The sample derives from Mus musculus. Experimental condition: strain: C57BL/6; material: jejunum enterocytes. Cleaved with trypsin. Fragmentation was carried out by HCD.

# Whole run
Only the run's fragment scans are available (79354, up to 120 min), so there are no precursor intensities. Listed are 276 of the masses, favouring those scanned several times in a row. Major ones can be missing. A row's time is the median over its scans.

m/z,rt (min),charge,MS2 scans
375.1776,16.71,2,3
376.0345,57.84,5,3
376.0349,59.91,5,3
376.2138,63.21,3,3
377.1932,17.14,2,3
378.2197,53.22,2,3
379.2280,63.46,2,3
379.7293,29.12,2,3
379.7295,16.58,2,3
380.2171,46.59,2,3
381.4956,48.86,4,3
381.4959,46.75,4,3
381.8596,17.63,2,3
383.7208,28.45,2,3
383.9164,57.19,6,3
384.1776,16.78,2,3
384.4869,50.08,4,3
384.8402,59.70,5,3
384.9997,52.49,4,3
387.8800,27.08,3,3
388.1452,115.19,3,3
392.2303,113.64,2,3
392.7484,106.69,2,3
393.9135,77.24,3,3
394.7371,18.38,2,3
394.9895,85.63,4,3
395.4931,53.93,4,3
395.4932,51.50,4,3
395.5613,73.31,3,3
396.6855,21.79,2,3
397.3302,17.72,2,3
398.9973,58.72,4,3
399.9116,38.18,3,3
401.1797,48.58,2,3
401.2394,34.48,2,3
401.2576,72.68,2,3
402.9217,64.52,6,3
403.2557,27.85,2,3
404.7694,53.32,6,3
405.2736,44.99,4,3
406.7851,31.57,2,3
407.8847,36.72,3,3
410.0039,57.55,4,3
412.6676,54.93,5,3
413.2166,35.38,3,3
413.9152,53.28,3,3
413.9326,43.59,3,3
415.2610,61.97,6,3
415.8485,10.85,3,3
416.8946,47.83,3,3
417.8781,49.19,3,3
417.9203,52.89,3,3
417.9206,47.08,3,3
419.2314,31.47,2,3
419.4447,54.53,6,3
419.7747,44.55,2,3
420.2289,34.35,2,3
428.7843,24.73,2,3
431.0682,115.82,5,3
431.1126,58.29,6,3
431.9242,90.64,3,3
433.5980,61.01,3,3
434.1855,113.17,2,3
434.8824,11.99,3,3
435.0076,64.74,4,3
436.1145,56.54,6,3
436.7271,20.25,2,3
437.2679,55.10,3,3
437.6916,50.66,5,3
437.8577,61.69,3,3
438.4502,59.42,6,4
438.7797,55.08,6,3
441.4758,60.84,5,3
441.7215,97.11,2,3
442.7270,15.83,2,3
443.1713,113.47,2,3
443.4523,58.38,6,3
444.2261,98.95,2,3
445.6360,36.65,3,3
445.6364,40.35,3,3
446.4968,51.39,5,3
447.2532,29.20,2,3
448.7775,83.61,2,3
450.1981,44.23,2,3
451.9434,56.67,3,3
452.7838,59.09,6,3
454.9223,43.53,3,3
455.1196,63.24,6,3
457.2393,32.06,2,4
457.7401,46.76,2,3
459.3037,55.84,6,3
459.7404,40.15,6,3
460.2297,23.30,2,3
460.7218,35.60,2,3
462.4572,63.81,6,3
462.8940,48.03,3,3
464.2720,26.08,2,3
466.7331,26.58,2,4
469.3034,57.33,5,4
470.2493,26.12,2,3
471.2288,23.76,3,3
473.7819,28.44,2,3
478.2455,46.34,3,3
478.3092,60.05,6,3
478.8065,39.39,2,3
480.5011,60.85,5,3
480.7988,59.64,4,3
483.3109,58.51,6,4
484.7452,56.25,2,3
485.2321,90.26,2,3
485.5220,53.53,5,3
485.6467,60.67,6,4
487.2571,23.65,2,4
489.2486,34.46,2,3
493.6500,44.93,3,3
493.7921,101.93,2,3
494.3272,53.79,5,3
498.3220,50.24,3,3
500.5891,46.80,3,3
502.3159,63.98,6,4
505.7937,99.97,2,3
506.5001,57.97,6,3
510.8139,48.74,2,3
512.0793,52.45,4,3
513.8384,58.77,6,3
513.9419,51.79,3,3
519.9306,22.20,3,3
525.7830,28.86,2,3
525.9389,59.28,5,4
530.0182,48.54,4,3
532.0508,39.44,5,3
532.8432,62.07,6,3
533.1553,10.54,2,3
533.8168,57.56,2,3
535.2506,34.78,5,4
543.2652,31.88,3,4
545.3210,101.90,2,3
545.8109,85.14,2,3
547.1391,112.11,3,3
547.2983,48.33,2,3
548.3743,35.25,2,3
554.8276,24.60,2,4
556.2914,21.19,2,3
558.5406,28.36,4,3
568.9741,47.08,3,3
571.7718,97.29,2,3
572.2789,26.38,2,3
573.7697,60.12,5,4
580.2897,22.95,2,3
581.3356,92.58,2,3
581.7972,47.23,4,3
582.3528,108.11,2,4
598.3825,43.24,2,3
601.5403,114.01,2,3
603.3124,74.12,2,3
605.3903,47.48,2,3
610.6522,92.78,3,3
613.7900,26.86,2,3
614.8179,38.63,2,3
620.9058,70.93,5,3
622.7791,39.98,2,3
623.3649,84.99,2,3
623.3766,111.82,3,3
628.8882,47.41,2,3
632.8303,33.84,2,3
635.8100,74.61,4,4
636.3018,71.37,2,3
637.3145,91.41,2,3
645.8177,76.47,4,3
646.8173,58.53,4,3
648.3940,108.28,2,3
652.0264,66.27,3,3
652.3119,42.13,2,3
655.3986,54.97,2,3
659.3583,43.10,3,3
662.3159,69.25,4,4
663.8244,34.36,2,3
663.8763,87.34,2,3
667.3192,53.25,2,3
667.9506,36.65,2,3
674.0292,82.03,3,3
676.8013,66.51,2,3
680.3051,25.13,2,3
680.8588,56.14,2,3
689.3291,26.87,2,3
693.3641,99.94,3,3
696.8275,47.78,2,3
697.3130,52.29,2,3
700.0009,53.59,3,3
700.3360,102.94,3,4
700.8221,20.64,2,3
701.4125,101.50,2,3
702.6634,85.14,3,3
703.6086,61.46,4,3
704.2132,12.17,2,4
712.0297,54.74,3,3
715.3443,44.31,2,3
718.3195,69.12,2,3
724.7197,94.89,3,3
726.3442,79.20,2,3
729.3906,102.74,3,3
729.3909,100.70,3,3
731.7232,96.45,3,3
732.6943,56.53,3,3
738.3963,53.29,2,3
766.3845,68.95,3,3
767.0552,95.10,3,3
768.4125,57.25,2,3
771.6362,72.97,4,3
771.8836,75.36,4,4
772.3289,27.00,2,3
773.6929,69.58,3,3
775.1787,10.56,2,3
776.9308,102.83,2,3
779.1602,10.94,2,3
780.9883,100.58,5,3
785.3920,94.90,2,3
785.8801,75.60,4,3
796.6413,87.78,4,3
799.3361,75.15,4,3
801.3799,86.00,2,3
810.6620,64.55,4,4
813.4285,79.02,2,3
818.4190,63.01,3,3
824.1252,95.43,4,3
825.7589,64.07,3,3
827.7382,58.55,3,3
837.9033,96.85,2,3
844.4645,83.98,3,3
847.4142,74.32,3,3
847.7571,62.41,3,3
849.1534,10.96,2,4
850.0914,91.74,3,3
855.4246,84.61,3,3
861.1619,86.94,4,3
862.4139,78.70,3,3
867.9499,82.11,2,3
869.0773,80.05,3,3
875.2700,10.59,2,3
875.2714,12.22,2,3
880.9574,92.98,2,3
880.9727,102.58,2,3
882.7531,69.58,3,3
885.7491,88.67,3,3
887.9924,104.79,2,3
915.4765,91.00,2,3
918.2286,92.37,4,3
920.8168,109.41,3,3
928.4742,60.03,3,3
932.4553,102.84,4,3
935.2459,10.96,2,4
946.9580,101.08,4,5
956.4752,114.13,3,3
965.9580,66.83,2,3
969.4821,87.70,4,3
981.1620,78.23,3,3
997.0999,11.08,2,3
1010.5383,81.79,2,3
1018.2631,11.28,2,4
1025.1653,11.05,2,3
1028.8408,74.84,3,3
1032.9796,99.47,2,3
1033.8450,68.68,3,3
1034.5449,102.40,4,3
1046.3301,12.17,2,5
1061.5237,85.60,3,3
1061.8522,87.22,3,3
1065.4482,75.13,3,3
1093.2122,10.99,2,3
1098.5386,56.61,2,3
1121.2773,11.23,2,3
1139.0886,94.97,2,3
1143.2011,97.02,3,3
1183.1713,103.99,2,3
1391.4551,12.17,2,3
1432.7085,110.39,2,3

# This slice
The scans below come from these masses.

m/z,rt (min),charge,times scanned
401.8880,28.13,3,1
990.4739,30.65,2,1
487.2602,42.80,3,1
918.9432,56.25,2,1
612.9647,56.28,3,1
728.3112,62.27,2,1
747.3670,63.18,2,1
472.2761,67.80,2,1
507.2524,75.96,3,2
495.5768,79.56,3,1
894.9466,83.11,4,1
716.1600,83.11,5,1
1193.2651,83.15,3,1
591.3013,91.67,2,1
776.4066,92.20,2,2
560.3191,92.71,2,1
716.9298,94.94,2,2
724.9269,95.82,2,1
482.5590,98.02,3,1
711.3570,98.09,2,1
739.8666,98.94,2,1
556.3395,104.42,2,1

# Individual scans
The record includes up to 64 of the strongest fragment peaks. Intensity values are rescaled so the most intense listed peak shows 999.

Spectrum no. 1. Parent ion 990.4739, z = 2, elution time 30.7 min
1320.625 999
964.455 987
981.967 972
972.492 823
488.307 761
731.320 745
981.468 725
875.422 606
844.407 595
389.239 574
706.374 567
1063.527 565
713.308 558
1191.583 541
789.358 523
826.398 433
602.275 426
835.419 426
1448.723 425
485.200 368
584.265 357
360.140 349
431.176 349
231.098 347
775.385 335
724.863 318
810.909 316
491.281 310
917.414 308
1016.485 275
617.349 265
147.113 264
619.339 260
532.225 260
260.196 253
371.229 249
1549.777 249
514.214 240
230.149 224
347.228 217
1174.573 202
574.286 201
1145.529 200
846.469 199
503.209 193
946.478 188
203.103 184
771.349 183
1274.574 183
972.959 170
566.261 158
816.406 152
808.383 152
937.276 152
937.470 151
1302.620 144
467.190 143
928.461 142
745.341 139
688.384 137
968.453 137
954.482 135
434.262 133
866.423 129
Matched peaks:
147.113	y1
260.196	y2
347.228	y3
434.262	y4
491.281	y5
619.339	y7
706.374	y8
835.419	y9
964.455	y10
1063.527	y11
1191.583	y12
1320.625	y13
1448.723	y14
724.863	y14^2+
1549.777	y15
775.385	y15^2+
810.909	y16^2+
875.422	y17^2+
231.098	b2
360.140	b3
431.176	b4
532.225	b5
789.358	b7
917.414	b8
1016.485	b9
1145.529	b10
1274.574	b11
745.341	b14^2+
1302.620	y13-18
866.423	y17-18^2+
514.214	b5-18
771.349	b7-18
203.103	a2
981.468	prec-18^2+
981.967	prec-17^2+
230.149	internal-TK
Peptide matches:
* TEEATKEQVEESGAGSSLK, probability 0.99

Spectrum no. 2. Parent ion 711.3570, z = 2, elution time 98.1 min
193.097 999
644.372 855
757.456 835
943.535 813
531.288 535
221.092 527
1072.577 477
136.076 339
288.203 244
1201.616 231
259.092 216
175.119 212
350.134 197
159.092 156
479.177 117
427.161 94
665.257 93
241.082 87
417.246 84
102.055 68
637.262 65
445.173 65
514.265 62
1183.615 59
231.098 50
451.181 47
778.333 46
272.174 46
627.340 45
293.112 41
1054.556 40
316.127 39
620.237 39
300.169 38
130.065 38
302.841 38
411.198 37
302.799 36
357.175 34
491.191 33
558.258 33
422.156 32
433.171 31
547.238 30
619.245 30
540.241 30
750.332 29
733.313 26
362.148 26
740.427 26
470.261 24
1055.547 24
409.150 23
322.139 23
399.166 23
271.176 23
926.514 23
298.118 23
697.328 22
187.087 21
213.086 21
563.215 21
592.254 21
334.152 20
Matched peaks:
175.119	y1
288.203	y2
417.246	y3
531.288	y4
644.372	y5
757.456	y6
943.535	y7
1072.577	y8
1201.616	y9
221.092	b2
350.134	b3
479.177	b4
665.257	b5
778.333	b6
271.176	y2-17
514.265	y4-17
627.340	y5-17
740.427	y6-17
926.514	y7-17
1055.547	y8-17
1183.615	y9-18
193.097	a2
322.139	a3
451.181	a4
637.262	a5
231.098	internal-EE-28
241.082	internal-EE-18
259.092	internal-EE
272.174	internal-WL-28
293.112	internal-YE
298.118	internal-EW-18
300.169	internal-WL
316.127	internal-EW
357.175	internal-LNE
422.156	internal-YEE
427.161	internal-EEW-18
445.173	internal-EEW
470.261	internal-LLNE
558.258	internal-EEWL
102.055	imm(E)
136.076	imm(Y)
159.092	imm(W)
Peptide matches:
* GYEEWLLNEIR, probability 0.99

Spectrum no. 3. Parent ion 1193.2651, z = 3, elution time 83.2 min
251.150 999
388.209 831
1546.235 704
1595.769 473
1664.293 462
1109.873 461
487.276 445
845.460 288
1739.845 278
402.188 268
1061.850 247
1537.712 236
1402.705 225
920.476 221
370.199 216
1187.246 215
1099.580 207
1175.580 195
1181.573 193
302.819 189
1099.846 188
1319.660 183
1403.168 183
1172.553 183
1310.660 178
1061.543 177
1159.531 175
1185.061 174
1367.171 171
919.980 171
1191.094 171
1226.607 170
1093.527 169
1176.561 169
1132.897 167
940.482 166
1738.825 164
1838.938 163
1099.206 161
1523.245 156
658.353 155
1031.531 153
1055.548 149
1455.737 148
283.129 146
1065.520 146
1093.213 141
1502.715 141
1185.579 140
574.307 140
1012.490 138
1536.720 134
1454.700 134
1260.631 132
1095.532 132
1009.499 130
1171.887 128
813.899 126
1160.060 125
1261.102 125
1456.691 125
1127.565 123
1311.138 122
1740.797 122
Matched peaks:
283.129	y2
940.482	y7
1536.720	y13
1738.825	y15
251.150	b2
388.209	b3
487.276	b4
574.307	b5
845.460	b8
1031.531	b9
813.899	b14^2+
1838.938	b16
919.980	b16^2+
370.199	b3-18
1055.548	b19-18^2+
1181.573	b21-18^2+
1260.631	b23-18^2+
1187.246	prec-17^3+
920.476	b16^2+ isotope
1537.712	y13 isotope
Peptide matches:
* LHHVSSLAWLDEHTLVTTSHDASVKEWTITY as its M+1 isotope, probability 0.90

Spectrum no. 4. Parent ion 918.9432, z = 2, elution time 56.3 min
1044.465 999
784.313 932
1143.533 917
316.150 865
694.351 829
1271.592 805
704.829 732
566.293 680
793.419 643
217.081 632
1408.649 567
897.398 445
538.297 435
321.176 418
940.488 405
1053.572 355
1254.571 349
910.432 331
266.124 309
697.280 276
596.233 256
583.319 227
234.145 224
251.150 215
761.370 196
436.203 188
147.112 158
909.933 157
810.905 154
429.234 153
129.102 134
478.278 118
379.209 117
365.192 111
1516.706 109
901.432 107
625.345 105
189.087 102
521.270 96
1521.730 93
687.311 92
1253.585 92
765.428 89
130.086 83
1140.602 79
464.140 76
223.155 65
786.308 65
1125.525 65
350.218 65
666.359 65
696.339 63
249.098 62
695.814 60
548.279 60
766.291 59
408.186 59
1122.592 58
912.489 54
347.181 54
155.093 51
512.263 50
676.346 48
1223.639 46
Matched peaks:
147.112	y1
234.145	y2
321.176	y3
436.203	y4
596.233	y5
697.280	y6
784.313	y7
897.398	y8
1044.465	y9
1143.533	y10
1271.592	y11
1408.649	y12
704.829	y12^2+
1521.730	y13
761.370	y13^2+
810.905	y14^2+
217.081	b2
316.150	b3
429.234	b4
566.293	b5
694.351	b6
793.419	b7
940.488	b8
1053.572	b9
1140.602	b10
1516.706	b13
129.102	y1-18
130.086	y1-17
1125.525	y10-18
1253.585	y11-18
1254.571	y11-17
548.279	b5-18
676.346	b6-18
1122.592	b10-18
1223.639	b11-18
189.087	a2
538.297	a5
666.359	a6
765.428	a7
912.489	a8
909.933	prec-18^2+
910.432	prec-17^2+
223.155	internal-LH-28
251.150	internal-LH
266.124	internal-HQ
350.218	internal-VLH
365.192	internal-HQV
379.209	internal-LHQ
464.140	internal-STC[Carbamidomethyl]D
478.278	internal-VLHQ
512.263	internal-HQVF
Peptide matches:
* SEVLHQVFISTC[Carbamidomethyl]DSSK, probability 0.99

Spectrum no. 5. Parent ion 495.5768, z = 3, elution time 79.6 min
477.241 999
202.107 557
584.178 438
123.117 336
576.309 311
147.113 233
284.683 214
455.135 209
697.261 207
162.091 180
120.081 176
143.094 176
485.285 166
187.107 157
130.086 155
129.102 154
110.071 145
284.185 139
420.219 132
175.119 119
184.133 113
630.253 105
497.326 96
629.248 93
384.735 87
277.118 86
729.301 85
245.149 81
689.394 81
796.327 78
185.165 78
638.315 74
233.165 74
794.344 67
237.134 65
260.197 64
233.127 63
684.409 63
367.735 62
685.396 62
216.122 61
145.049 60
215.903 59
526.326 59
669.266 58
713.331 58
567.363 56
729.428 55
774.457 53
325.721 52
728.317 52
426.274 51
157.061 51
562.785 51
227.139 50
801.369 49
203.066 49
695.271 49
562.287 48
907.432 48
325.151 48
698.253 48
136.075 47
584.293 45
Matched peaks:
175.119	y1
420.219	y4
477.241	y5
576.309	y6
689.394	y7
203.066	b2
455.135	b4
584.178	b5
697.261	b6
796.327	b7
669.266	a6
Peptide matches:
* SDIDEIVLVGGSTR plus an aluminium ion in place of three protons (+23.958 Da), site not determined, probability 0.90

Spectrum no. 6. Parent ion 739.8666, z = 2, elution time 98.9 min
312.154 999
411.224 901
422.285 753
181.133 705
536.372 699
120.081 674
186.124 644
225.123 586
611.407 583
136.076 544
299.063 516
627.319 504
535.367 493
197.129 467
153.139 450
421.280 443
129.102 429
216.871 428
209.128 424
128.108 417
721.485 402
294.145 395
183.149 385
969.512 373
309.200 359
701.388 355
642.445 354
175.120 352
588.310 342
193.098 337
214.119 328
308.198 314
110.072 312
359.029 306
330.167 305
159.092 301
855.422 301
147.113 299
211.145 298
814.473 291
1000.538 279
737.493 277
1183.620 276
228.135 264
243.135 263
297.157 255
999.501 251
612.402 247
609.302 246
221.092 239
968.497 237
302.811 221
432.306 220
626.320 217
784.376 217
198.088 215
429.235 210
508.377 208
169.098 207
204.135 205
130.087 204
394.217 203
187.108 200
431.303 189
Matched peaks:
175.120	y1
588.310	y4
701.388	y5
814.473	y6
1000.538	y7
221.092	b2
193.098	a2
136.076	imm(Y)
159.092	imm(W)
Peptide matches:
* GYEEWLLNE[Carbamidomethyl]IR, probability 0.40

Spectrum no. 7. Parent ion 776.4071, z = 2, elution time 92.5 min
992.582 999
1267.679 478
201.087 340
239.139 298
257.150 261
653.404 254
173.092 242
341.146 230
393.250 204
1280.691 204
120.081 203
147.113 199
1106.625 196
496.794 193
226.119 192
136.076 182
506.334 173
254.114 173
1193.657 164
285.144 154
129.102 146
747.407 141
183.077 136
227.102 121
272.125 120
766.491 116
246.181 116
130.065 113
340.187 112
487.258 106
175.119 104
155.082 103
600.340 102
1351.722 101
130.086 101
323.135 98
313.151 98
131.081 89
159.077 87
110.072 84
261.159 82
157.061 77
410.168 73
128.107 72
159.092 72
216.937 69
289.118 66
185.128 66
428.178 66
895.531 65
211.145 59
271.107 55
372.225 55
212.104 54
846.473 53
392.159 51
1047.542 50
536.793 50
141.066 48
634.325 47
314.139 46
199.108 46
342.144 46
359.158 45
Matched peaks:
147.113	y1
246.181	y2
393.250	y3
506.334	y4
653.404	y5
766.491	y6
895.531	y7
992.582	y8
496.794	y8^2+
1106.625	y9
1193.657	y10
1280.691	y11
1351.722	y12
201.087	b2
272.125	b3
359.158	b4
129.102	y1-18
130.086	y1-17
183.077	b2-18
254.114	b3-18
341.146	b4-18
428.178	b5-18
173.092	a2
131.081	internal-AS-28
141.066	internal-AS-18
159.077	internal-AS
199.108	internal-PE-28
212.104	internal-NP
227.102	internal-PE
261.159	internal-IF
340.187	internal-PEI
487.258	internal-PEIF
600.340	internal-PEIFL
747.407	internal-PEIFLF
120.081	imm(F)
Peptide matches:
* EAASSNPEIFLFVK, probability 0.99

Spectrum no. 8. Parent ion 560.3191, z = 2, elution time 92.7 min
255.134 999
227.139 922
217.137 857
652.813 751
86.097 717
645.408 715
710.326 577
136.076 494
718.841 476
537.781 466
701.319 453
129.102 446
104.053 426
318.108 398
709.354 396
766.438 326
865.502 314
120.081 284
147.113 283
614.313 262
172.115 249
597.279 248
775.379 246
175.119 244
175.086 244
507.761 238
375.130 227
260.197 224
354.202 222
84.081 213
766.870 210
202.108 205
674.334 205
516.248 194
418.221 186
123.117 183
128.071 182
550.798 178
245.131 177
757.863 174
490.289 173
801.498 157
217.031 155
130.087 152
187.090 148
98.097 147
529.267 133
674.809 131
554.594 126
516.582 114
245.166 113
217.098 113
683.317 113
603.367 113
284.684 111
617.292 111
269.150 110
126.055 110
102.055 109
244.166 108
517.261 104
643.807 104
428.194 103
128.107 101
Matched peaks:
147.113	y1
260.197	y2
490.289	y4
603.367	y5
766.438	y6
865.502	y7
255.134	b2
354.202	b3
517.261	b4
129.102	y1-18
130.087	y1-17
98.097	a1
227.139	a2
84.081	imm(K-17)
86.097	imm(L/I)
102.055	imm(E)
136.076	imm(Y)
Peptide matches:
* [Delta:H(2)C(2)]-VEVYLTELK, probability 0.85

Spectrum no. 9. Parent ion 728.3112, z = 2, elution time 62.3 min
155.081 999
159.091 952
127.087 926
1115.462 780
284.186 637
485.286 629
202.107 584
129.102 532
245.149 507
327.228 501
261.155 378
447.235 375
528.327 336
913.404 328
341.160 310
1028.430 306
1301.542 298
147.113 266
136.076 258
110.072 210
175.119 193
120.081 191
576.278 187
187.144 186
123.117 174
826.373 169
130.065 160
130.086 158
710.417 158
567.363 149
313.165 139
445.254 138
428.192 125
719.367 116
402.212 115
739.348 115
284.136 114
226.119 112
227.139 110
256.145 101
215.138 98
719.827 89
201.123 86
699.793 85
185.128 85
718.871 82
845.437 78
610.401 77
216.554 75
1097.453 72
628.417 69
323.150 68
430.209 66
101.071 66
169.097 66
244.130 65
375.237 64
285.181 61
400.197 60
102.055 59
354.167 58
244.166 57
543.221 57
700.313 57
Matched peaks:
147.113	y1
261.155	y2
447.235	y3
576.278	y4
826.373	y6
913.404	y7
1028.430	y8
1115.462	y9
1301.542	y10
155.081	b2
341.160	b3
428.192	b4
543.221	b5
129.102	y1-18
130.086	y1-17
244.130	y2-17
430.209	y3-17
1097.453	y9-18
323.150	b3-18
127.087	a2
313.165	a3
400.197	a4
102.055	imm(E)
136.076	imm(Y)
159.091	imm(W)
Peptide matches:
* GPWSDSSYEWNK, probability 0.99

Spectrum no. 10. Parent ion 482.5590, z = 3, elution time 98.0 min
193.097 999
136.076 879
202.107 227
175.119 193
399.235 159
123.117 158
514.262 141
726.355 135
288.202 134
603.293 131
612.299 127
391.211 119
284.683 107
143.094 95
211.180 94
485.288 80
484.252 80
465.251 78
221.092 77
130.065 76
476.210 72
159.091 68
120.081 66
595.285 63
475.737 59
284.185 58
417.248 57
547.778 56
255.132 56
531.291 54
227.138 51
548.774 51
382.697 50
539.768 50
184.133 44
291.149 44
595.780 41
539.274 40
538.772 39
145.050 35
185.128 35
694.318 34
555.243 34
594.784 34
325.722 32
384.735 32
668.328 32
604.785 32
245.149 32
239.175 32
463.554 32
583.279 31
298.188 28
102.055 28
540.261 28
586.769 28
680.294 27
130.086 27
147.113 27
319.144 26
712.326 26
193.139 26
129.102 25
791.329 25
Against scan 2, this peptide measures about 23.96 Da heavier. The peaks in common include that scan's b2, y1 and y2. Moved by the same mass: scan 2's y4 to 555.243, y5 to 668.328.
Matched peaks:
175.119	y1
288.202	y2
555.243	y4
668.328	y5
391.211	y6^2+
484.252	y7^2+
548.774	y8^2+
463.554	y10^3+
221.092	b2
382.697	y6-17^2+
475.737	y7-17^2+
539.768	y8-18^2+
540.261	y8-17^2+
604.785	y9-17^2+
193.097	a2
102.055	imm(E)
136.076	imm(Y)
159.091	imm(W)
Peptide matches:
* GYEEWLLNEIR + an aluminium ion in place of three protons (+23.958 Da) (site open), probability 0.90

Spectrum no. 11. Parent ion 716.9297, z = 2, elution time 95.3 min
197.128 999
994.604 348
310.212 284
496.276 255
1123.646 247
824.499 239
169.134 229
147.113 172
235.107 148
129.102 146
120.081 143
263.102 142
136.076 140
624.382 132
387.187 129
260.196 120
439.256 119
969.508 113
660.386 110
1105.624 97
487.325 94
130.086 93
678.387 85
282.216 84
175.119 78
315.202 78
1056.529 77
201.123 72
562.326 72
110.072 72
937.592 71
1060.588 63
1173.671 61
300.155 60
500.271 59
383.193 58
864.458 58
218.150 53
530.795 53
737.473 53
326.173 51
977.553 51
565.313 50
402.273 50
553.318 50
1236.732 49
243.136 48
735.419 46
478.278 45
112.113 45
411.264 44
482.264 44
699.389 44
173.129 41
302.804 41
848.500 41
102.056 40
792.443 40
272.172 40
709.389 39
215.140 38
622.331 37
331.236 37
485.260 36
Matched peaks:
147.113	y1
260.196	y2
487.325	y4
624.382	y5
737.473	y6
824.499	y7
937.592	y8
994.604	y9
1123.646	y10
562.326	y10^2+
1236.732	y11
197.128	b2
310.212	b3
439.256	b4
496.276	b5
1060.588	b10
530.795	b10^2+
1173.671	b11
129.102	y1-18
130.086	y1-17
553.318	y10-18^2+
678.387	b7-18
112.113	a1
169.134	a2
282.216	a3
173.129	internal-LS-28
201.123	internal-LS
215.140	internal-IE-28
243.136	internal-IE
300.155	internal-GIE
387.187	internal-EGLS
478.278	internal-LHNI
102.056	imm(E)
110.072	imm(H)
Peptide matches:
* [Delta:H(2)C(2)]-LGIEGLSLHNILK, probability 0.75

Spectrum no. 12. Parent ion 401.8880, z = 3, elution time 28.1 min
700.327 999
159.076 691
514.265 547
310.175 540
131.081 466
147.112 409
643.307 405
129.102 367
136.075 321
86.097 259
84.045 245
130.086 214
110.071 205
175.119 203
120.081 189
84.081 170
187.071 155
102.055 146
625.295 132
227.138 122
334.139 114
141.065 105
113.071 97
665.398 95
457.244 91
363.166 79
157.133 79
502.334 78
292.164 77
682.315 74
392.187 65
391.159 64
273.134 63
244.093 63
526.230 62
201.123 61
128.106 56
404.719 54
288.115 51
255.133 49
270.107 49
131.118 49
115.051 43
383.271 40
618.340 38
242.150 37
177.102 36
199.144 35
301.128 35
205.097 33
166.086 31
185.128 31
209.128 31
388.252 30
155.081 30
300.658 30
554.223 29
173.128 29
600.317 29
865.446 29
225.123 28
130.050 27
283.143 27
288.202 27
Matched peaks:
147.112	y1
388.252	y4
404.719	y8^2+
865.446	y9
242.150	b2
129.102	y1-18
130.086	y1-17
201.123	y2-17
225.123	b2-17
84.045	imm(Q-17)
84.081	imm(K-17)
86.097	imm(L/I)
110.071	imm(H)
Peptide matches:
* LQPGPADHIGAK, probability 0.90

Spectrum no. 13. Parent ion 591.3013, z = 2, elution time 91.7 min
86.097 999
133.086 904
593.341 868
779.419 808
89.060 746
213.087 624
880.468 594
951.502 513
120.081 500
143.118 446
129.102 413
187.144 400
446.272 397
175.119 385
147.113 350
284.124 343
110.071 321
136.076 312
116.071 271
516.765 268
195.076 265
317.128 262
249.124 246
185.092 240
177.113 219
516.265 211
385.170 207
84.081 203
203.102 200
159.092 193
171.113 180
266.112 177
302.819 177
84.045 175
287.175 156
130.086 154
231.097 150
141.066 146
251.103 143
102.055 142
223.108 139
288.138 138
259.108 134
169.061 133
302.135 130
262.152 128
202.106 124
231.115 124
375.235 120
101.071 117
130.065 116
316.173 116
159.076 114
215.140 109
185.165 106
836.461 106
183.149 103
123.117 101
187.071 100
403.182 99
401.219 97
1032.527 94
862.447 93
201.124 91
Matched peaks:
175.119	y1
262.152	y2
375.235	y3
446.272	y4
593.341	y5
779.419	y6
880.468	y7
951.502	y8
231.097	b2
302.135	b3
403.182	b4
213.087	b2-18
284.124	b3-18
385.170	b4-18
116.071	a1
203.102	a2
141.066	internal-SA-18
159.076	internal-SA
201.124	internal-LS
86.097	imm(L/I)
120.081	imm(F)
159.092	imm(W)
Peptide matches:
* [Acetyl]-TSATWFALSR, probability 0.85

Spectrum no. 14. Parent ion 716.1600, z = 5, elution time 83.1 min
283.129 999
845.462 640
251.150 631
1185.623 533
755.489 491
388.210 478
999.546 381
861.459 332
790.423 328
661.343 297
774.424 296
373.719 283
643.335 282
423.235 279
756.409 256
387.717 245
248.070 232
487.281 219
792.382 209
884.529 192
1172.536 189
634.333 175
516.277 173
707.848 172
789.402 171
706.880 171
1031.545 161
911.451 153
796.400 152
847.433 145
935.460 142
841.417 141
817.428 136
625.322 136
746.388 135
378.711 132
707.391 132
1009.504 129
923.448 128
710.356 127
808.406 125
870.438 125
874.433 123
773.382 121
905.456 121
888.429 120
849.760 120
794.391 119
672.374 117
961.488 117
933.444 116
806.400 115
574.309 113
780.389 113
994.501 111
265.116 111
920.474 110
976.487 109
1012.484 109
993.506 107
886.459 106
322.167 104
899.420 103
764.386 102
Matched peaks:
283.129	y2
773.382	y20^3+
911.451	y23^3+
251.150	b2
388.210	b3
487.281	b4
574.309	b5
661.343	b6
774.424	b7
387.717	b7^2+
845.462	b8
423.235	b8^2+
1031.545	b9
516.277	b9^2+
870.438	b15^2+
265.116	y2-18
923.448	y7-17
643.335	b6-18
322.167	b6-18^2+
756.409	b7-18
378.711	b7-18^2+
961.488	b17-18^2+
Peptide matches:
* LHHVSSLAWLDEHTLVTTSHDASVKEWTITY, probability 0.90
Probable co-eluting peptide: VIESTQDLGNDLAGVM[Oxidation]ALQR (3+, m/z 716.03): y5 634.333, y7 790.423, y8 861.459, b11 1172.536

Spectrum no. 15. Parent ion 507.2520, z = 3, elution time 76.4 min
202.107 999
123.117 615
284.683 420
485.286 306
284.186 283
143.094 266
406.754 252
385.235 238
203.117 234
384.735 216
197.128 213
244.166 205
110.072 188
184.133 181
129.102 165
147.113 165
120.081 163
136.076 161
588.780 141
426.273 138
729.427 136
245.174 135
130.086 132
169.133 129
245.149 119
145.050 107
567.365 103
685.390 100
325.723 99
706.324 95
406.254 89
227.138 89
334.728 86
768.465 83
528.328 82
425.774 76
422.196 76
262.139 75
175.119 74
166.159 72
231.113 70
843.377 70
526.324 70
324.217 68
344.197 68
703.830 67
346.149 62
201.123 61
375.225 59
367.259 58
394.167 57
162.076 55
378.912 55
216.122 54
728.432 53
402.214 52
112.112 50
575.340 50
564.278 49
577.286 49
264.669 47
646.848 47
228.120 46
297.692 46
Matched peaks:
147.113	y1
262.139	y2
375.225	y3
577.286	y5
706.324	y6
843.377	y7
422.196	y7^2+
588.780	y10^2+
197.128	b2
344.197	b3
564.278	b5
129.102	y1-18
130.086	y1-17
112.112	a1
169.133	a2
110.072	imm(H)
120.081	imm(F)
136.076	imm(Y)
Peptide matches:
* [Delta:H(2)C(2)]-LGFYGLHESDLDK, probability 0.80

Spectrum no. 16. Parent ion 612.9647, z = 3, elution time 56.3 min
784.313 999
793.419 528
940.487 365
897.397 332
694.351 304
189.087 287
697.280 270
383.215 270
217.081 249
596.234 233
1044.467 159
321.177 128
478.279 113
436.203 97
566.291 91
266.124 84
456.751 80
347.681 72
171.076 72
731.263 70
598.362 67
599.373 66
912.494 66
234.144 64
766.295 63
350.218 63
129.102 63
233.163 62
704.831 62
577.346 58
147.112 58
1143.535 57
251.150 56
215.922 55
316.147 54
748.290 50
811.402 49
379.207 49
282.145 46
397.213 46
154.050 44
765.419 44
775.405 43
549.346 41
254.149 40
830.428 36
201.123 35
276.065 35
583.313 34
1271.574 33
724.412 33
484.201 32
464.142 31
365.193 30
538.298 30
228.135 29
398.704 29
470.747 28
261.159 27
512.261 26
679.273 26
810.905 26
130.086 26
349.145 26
Same neutral mass as scan 4, in a different charge state and at about the same time. The peaks in common include scan 4's y5, y6, y7, y8, y9, y10, y12^2+ and y14^2+.
Matched peaks:
147.112	y1
234.144	y2
321.177	y3
436.203	y4
596.234	y5
697.280	y6
349.145	y6^2+
784.313	y7
897.397	y8
1044.467	y9
1143.535	y10
704.831	y12^2+
810.905	y14^2+
217.081	b2
316.147	b3
566.291	b5
694.351	b6
347.681	b6^2+
793.419	b7
397.213	b7^2+
940.487	b8
470.747	b8^2+
129.102	y1-18
130.086	y1-17
679.273	y6-18
766.295	y7-18
775.405	b7-18
189.087	a2
538.298	a5
765.419	a7
912.494	a8
201.123	internal-IS
228.135	internal-QV
233.163	internal-FI-28
251.150	internal-LH
261.159	internal-FI
266.124	internal-HQ
276.065	internal-C[Carbamidomethyl]D
350.218	internal-VLH
365.193	internal-HQV
379.207	internal-LHQ
464.142	internal-STC[Carbamidomethyl]D
478.279	internal-VLHQ
512.261	internal-HQVF
811.402	y14^2+ isotope
Peptide matches:
* SEVLHQVFISTC[Carbamidomethyl]DSSK, probability 0.99

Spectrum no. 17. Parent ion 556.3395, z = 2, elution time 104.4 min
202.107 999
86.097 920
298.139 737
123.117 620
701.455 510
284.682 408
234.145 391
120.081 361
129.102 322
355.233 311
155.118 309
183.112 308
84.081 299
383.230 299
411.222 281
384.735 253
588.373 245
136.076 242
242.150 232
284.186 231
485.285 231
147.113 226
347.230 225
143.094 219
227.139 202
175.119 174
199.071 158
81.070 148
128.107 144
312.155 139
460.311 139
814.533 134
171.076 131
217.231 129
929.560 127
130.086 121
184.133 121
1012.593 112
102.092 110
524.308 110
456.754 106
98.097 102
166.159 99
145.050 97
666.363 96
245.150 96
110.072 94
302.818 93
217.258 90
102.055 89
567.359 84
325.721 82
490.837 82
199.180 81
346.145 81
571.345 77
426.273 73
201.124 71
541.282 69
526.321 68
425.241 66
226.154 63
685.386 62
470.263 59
Matched peaks:
147.113	y1
234.145	y2
347.230	y3
460.311	y4
588.373	y5
701.455	y6
814.533	y7
929.560	y8
183.112	b2
298.139	b3
411.222	b4
524.308	b5
129.102	y1-18
130.086	y1-17
571.345	y5-17
485.285	y9-17^2+
98.097	a1
155.118	a2
383.230	a4
355.233	internal-IIQ
470.263	internal-DIIQ
84.081	imm(K-17)
86.097	imm(L/I)
Peptide matches:
* [Delta:H(2)C(2)]-VGDIIQIISK, probability 0.80

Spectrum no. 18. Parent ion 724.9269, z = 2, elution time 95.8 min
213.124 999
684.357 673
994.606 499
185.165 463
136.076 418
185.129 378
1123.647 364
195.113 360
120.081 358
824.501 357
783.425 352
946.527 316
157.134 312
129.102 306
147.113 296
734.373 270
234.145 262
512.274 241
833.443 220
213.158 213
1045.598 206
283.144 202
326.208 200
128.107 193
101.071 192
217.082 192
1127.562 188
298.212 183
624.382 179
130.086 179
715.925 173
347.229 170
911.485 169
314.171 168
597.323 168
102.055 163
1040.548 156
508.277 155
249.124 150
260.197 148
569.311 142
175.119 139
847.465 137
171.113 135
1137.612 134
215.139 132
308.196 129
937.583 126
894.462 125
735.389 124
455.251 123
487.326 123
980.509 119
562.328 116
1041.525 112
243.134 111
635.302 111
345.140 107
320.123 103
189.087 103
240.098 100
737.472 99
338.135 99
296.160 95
Matched peaks:
147.113	y1
260.197	y2
487.326	y4
624.382	y5
737.472	y6
824.501	y7
937.583	y8
994.606	y9
1123.647	y10
562.328	y10^2+
213.124	b2
326.208	b3
455.251	b4
512.274	b5
129.102	y1-18
130.086	y1-17
195.113	b2-18
308.196	b3-18
128.107	a1
185.129	a2
298.212	a3
715.925	prec-18^2+
102.055	imm(E)
Peptide matches:
* [Acetyl]-LGIEGLSLHNILK, probability 0.80

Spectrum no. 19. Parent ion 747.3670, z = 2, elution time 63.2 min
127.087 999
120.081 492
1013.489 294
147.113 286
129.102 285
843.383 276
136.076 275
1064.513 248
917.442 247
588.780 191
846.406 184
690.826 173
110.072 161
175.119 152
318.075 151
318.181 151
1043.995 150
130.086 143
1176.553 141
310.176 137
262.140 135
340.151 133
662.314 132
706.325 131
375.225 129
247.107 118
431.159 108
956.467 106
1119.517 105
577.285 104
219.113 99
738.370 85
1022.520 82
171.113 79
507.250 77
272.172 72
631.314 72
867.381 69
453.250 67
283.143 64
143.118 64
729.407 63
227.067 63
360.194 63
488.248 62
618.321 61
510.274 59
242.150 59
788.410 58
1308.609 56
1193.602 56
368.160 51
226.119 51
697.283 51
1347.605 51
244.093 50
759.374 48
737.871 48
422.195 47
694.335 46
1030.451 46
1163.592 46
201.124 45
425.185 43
Matched peaks:
147.113	y1
262.140	y2
375.225	y3
577.285	y5
706.325	y6
843.383	y7
422.195	y7^2+
956.467	y8
1013.489	y9
507.250	y9^2+
1176.553	y10
588.780	y10^2+
662.314	y11^2+
690.826	y12^2+
171.113	b2
318.181	b3
788.410	b7
1119.517	b10
129.102	y1-18
130.086	y1-17
143.118	a2
368.160	internal-GFY
425.185	internal-GFYG
110.072	imm(H)
120.081	imm(F)
136.076	imm(Y)
Peptide matches:
* LGFYGLHESDLDK, probability 0.99

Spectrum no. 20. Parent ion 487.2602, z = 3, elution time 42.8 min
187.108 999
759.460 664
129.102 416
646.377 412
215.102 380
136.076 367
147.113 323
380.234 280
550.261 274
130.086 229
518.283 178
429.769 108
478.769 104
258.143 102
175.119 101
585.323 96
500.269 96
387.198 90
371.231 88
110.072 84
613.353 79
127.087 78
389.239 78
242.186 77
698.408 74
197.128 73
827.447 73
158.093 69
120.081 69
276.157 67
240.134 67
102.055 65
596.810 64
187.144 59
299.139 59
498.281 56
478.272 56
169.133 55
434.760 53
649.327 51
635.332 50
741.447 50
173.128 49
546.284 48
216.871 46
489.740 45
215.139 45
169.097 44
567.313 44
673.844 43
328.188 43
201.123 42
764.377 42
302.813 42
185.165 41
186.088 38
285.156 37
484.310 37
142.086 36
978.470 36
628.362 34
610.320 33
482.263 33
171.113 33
Matched peaks:
147.113	y1
371.231	b3
500.269	b4
129.102	y1-18
130.086	y1-17
201.123	y2-17
258.143	y5-18^2+
482.263	b4-18
610.320	b5-18
102.055	a1
215.139	a2
Peptide matches:
* ELKEQLGESIDAK, probability 0.45

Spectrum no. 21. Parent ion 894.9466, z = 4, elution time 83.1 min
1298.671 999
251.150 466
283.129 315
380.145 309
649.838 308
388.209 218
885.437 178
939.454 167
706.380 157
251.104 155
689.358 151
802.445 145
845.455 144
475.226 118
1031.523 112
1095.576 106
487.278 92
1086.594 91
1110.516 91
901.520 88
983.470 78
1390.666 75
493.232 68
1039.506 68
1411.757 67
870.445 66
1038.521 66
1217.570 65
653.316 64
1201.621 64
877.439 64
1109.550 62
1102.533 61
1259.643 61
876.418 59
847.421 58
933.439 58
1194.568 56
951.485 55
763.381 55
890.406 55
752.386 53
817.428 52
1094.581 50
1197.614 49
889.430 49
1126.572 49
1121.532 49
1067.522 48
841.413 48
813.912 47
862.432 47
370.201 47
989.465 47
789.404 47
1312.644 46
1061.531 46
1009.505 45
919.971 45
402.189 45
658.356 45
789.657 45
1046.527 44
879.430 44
The same neutral mass as scan 14, in a different charge state and at about the same time. Recurring here: that scan's b2, b3, b4, b8, b15^2+ and y2.
Matched peaks:
283.129	y2
1126.572	y9
1197.614	y10
1312.644	y11
1109.550	y29^3+
251.150	b2
388.209	b3
487.278	b4
845.455	b8
1259.643	b11
763.381	b13^2+
813.912	b14^2+
870.445	b15^2+
919.971	b16^2+
370.201	b3-18
Peptide matches:
* LHHVSSLAWLDEHTLVTTSHDASVKEWTITY, probability 0.90

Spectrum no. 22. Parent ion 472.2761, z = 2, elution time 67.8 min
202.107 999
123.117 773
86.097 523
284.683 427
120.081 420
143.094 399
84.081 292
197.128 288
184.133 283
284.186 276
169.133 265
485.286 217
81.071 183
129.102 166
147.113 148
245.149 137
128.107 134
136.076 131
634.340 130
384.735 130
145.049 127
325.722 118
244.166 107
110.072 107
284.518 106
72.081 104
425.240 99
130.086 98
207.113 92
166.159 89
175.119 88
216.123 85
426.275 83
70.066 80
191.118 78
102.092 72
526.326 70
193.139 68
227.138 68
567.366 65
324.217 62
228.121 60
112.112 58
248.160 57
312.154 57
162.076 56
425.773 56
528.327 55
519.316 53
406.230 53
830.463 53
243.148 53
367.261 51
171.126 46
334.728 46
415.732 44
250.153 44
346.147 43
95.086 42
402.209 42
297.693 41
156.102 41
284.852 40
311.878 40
Matched peaks: no ion series assigned
Peptide matches: no peptide assigned

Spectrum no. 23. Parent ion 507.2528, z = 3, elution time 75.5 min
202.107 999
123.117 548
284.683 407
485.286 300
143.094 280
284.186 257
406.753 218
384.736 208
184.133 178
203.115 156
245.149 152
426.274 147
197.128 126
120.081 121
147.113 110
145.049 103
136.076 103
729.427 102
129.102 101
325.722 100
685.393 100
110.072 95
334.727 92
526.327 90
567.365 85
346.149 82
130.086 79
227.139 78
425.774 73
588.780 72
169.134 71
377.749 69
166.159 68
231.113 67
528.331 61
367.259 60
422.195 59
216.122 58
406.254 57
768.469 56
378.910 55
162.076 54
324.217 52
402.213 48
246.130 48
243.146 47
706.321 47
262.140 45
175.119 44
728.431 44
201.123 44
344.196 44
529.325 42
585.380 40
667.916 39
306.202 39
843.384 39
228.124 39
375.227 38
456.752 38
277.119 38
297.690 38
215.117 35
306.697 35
Matched peaks:
147.113	y1
262.140	y2
375.227	y3
706.321	y6
843.384	y7
422.195	y7^2+
588.780	y10^2+
197.128	b2
344.196	b3
129.102	y1-18
130.086	y1-17
169.134	a2
110.072	imm(H)
120.081	imm(F)
136.076	imm(Y)
Peptide matches:
* [Delta:H(2)C(2)]-LGFYGLHESDLDK, probability 0.40

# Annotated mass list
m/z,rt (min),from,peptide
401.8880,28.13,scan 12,LQPGPADHIGAK
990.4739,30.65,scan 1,TEEATKEQVEESGAGSSLK
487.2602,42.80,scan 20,ELKEQLGESIDAK (only a guess)
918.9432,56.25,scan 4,SEVLHQVFISTC[Carbamidomethyl]DSSK
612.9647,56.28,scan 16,SEVLHQVFISTC[Carbamidomethyl]DSSK
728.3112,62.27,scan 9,GPWSDSSYEWNK
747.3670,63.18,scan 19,LGFYGLHESDLDK
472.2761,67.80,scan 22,not assigned
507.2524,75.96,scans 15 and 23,[Delta:H(2)C(2)]-LGFYGLHESDLDK (uncertain)
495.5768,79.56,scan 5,"SDIDEIVLVGGSTR, carrying an aluminium ion in place of three protons (+23.958 Da) at an undetermined site"
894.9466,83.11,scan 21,LHHVSSLAWLDEHTLVTTSHDASVKEWTITY
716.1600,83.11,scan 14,LHHVSSLAWLDEHTLVTTSHDASVKEWTITY
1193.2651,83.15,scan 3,LHHVSSLAWLDEHTLVTTSHDASVKEWTITY as its M+1 isotope
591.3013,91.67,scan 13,[Acetyl]-TSATWFALSR
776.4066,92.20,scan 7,EAASSNPEIFLFVK
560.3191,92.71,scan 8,[Delta:H(2)C(2)]-VEVYLTELK
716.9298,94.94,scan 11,[Delta:H(2)C(2)]-LGIEGLSLHNILK (uncertain)
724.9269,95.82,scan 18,[Acetyl]-LGIEGLSLHNILK (uncertain)
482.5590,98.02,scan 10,"GYEEWLLNEIR plus an aluminium ion in place of three protons (+23.958 Da), site not determined"
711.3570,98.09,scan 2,GYEEWLLNEIR
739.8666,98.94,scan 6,GYEEWLLNE[Carbamidomethyl]IR (only a guess)
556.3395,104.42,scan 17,[Delta:H(2)C(2)]-VGDIIQIISK (uncertain)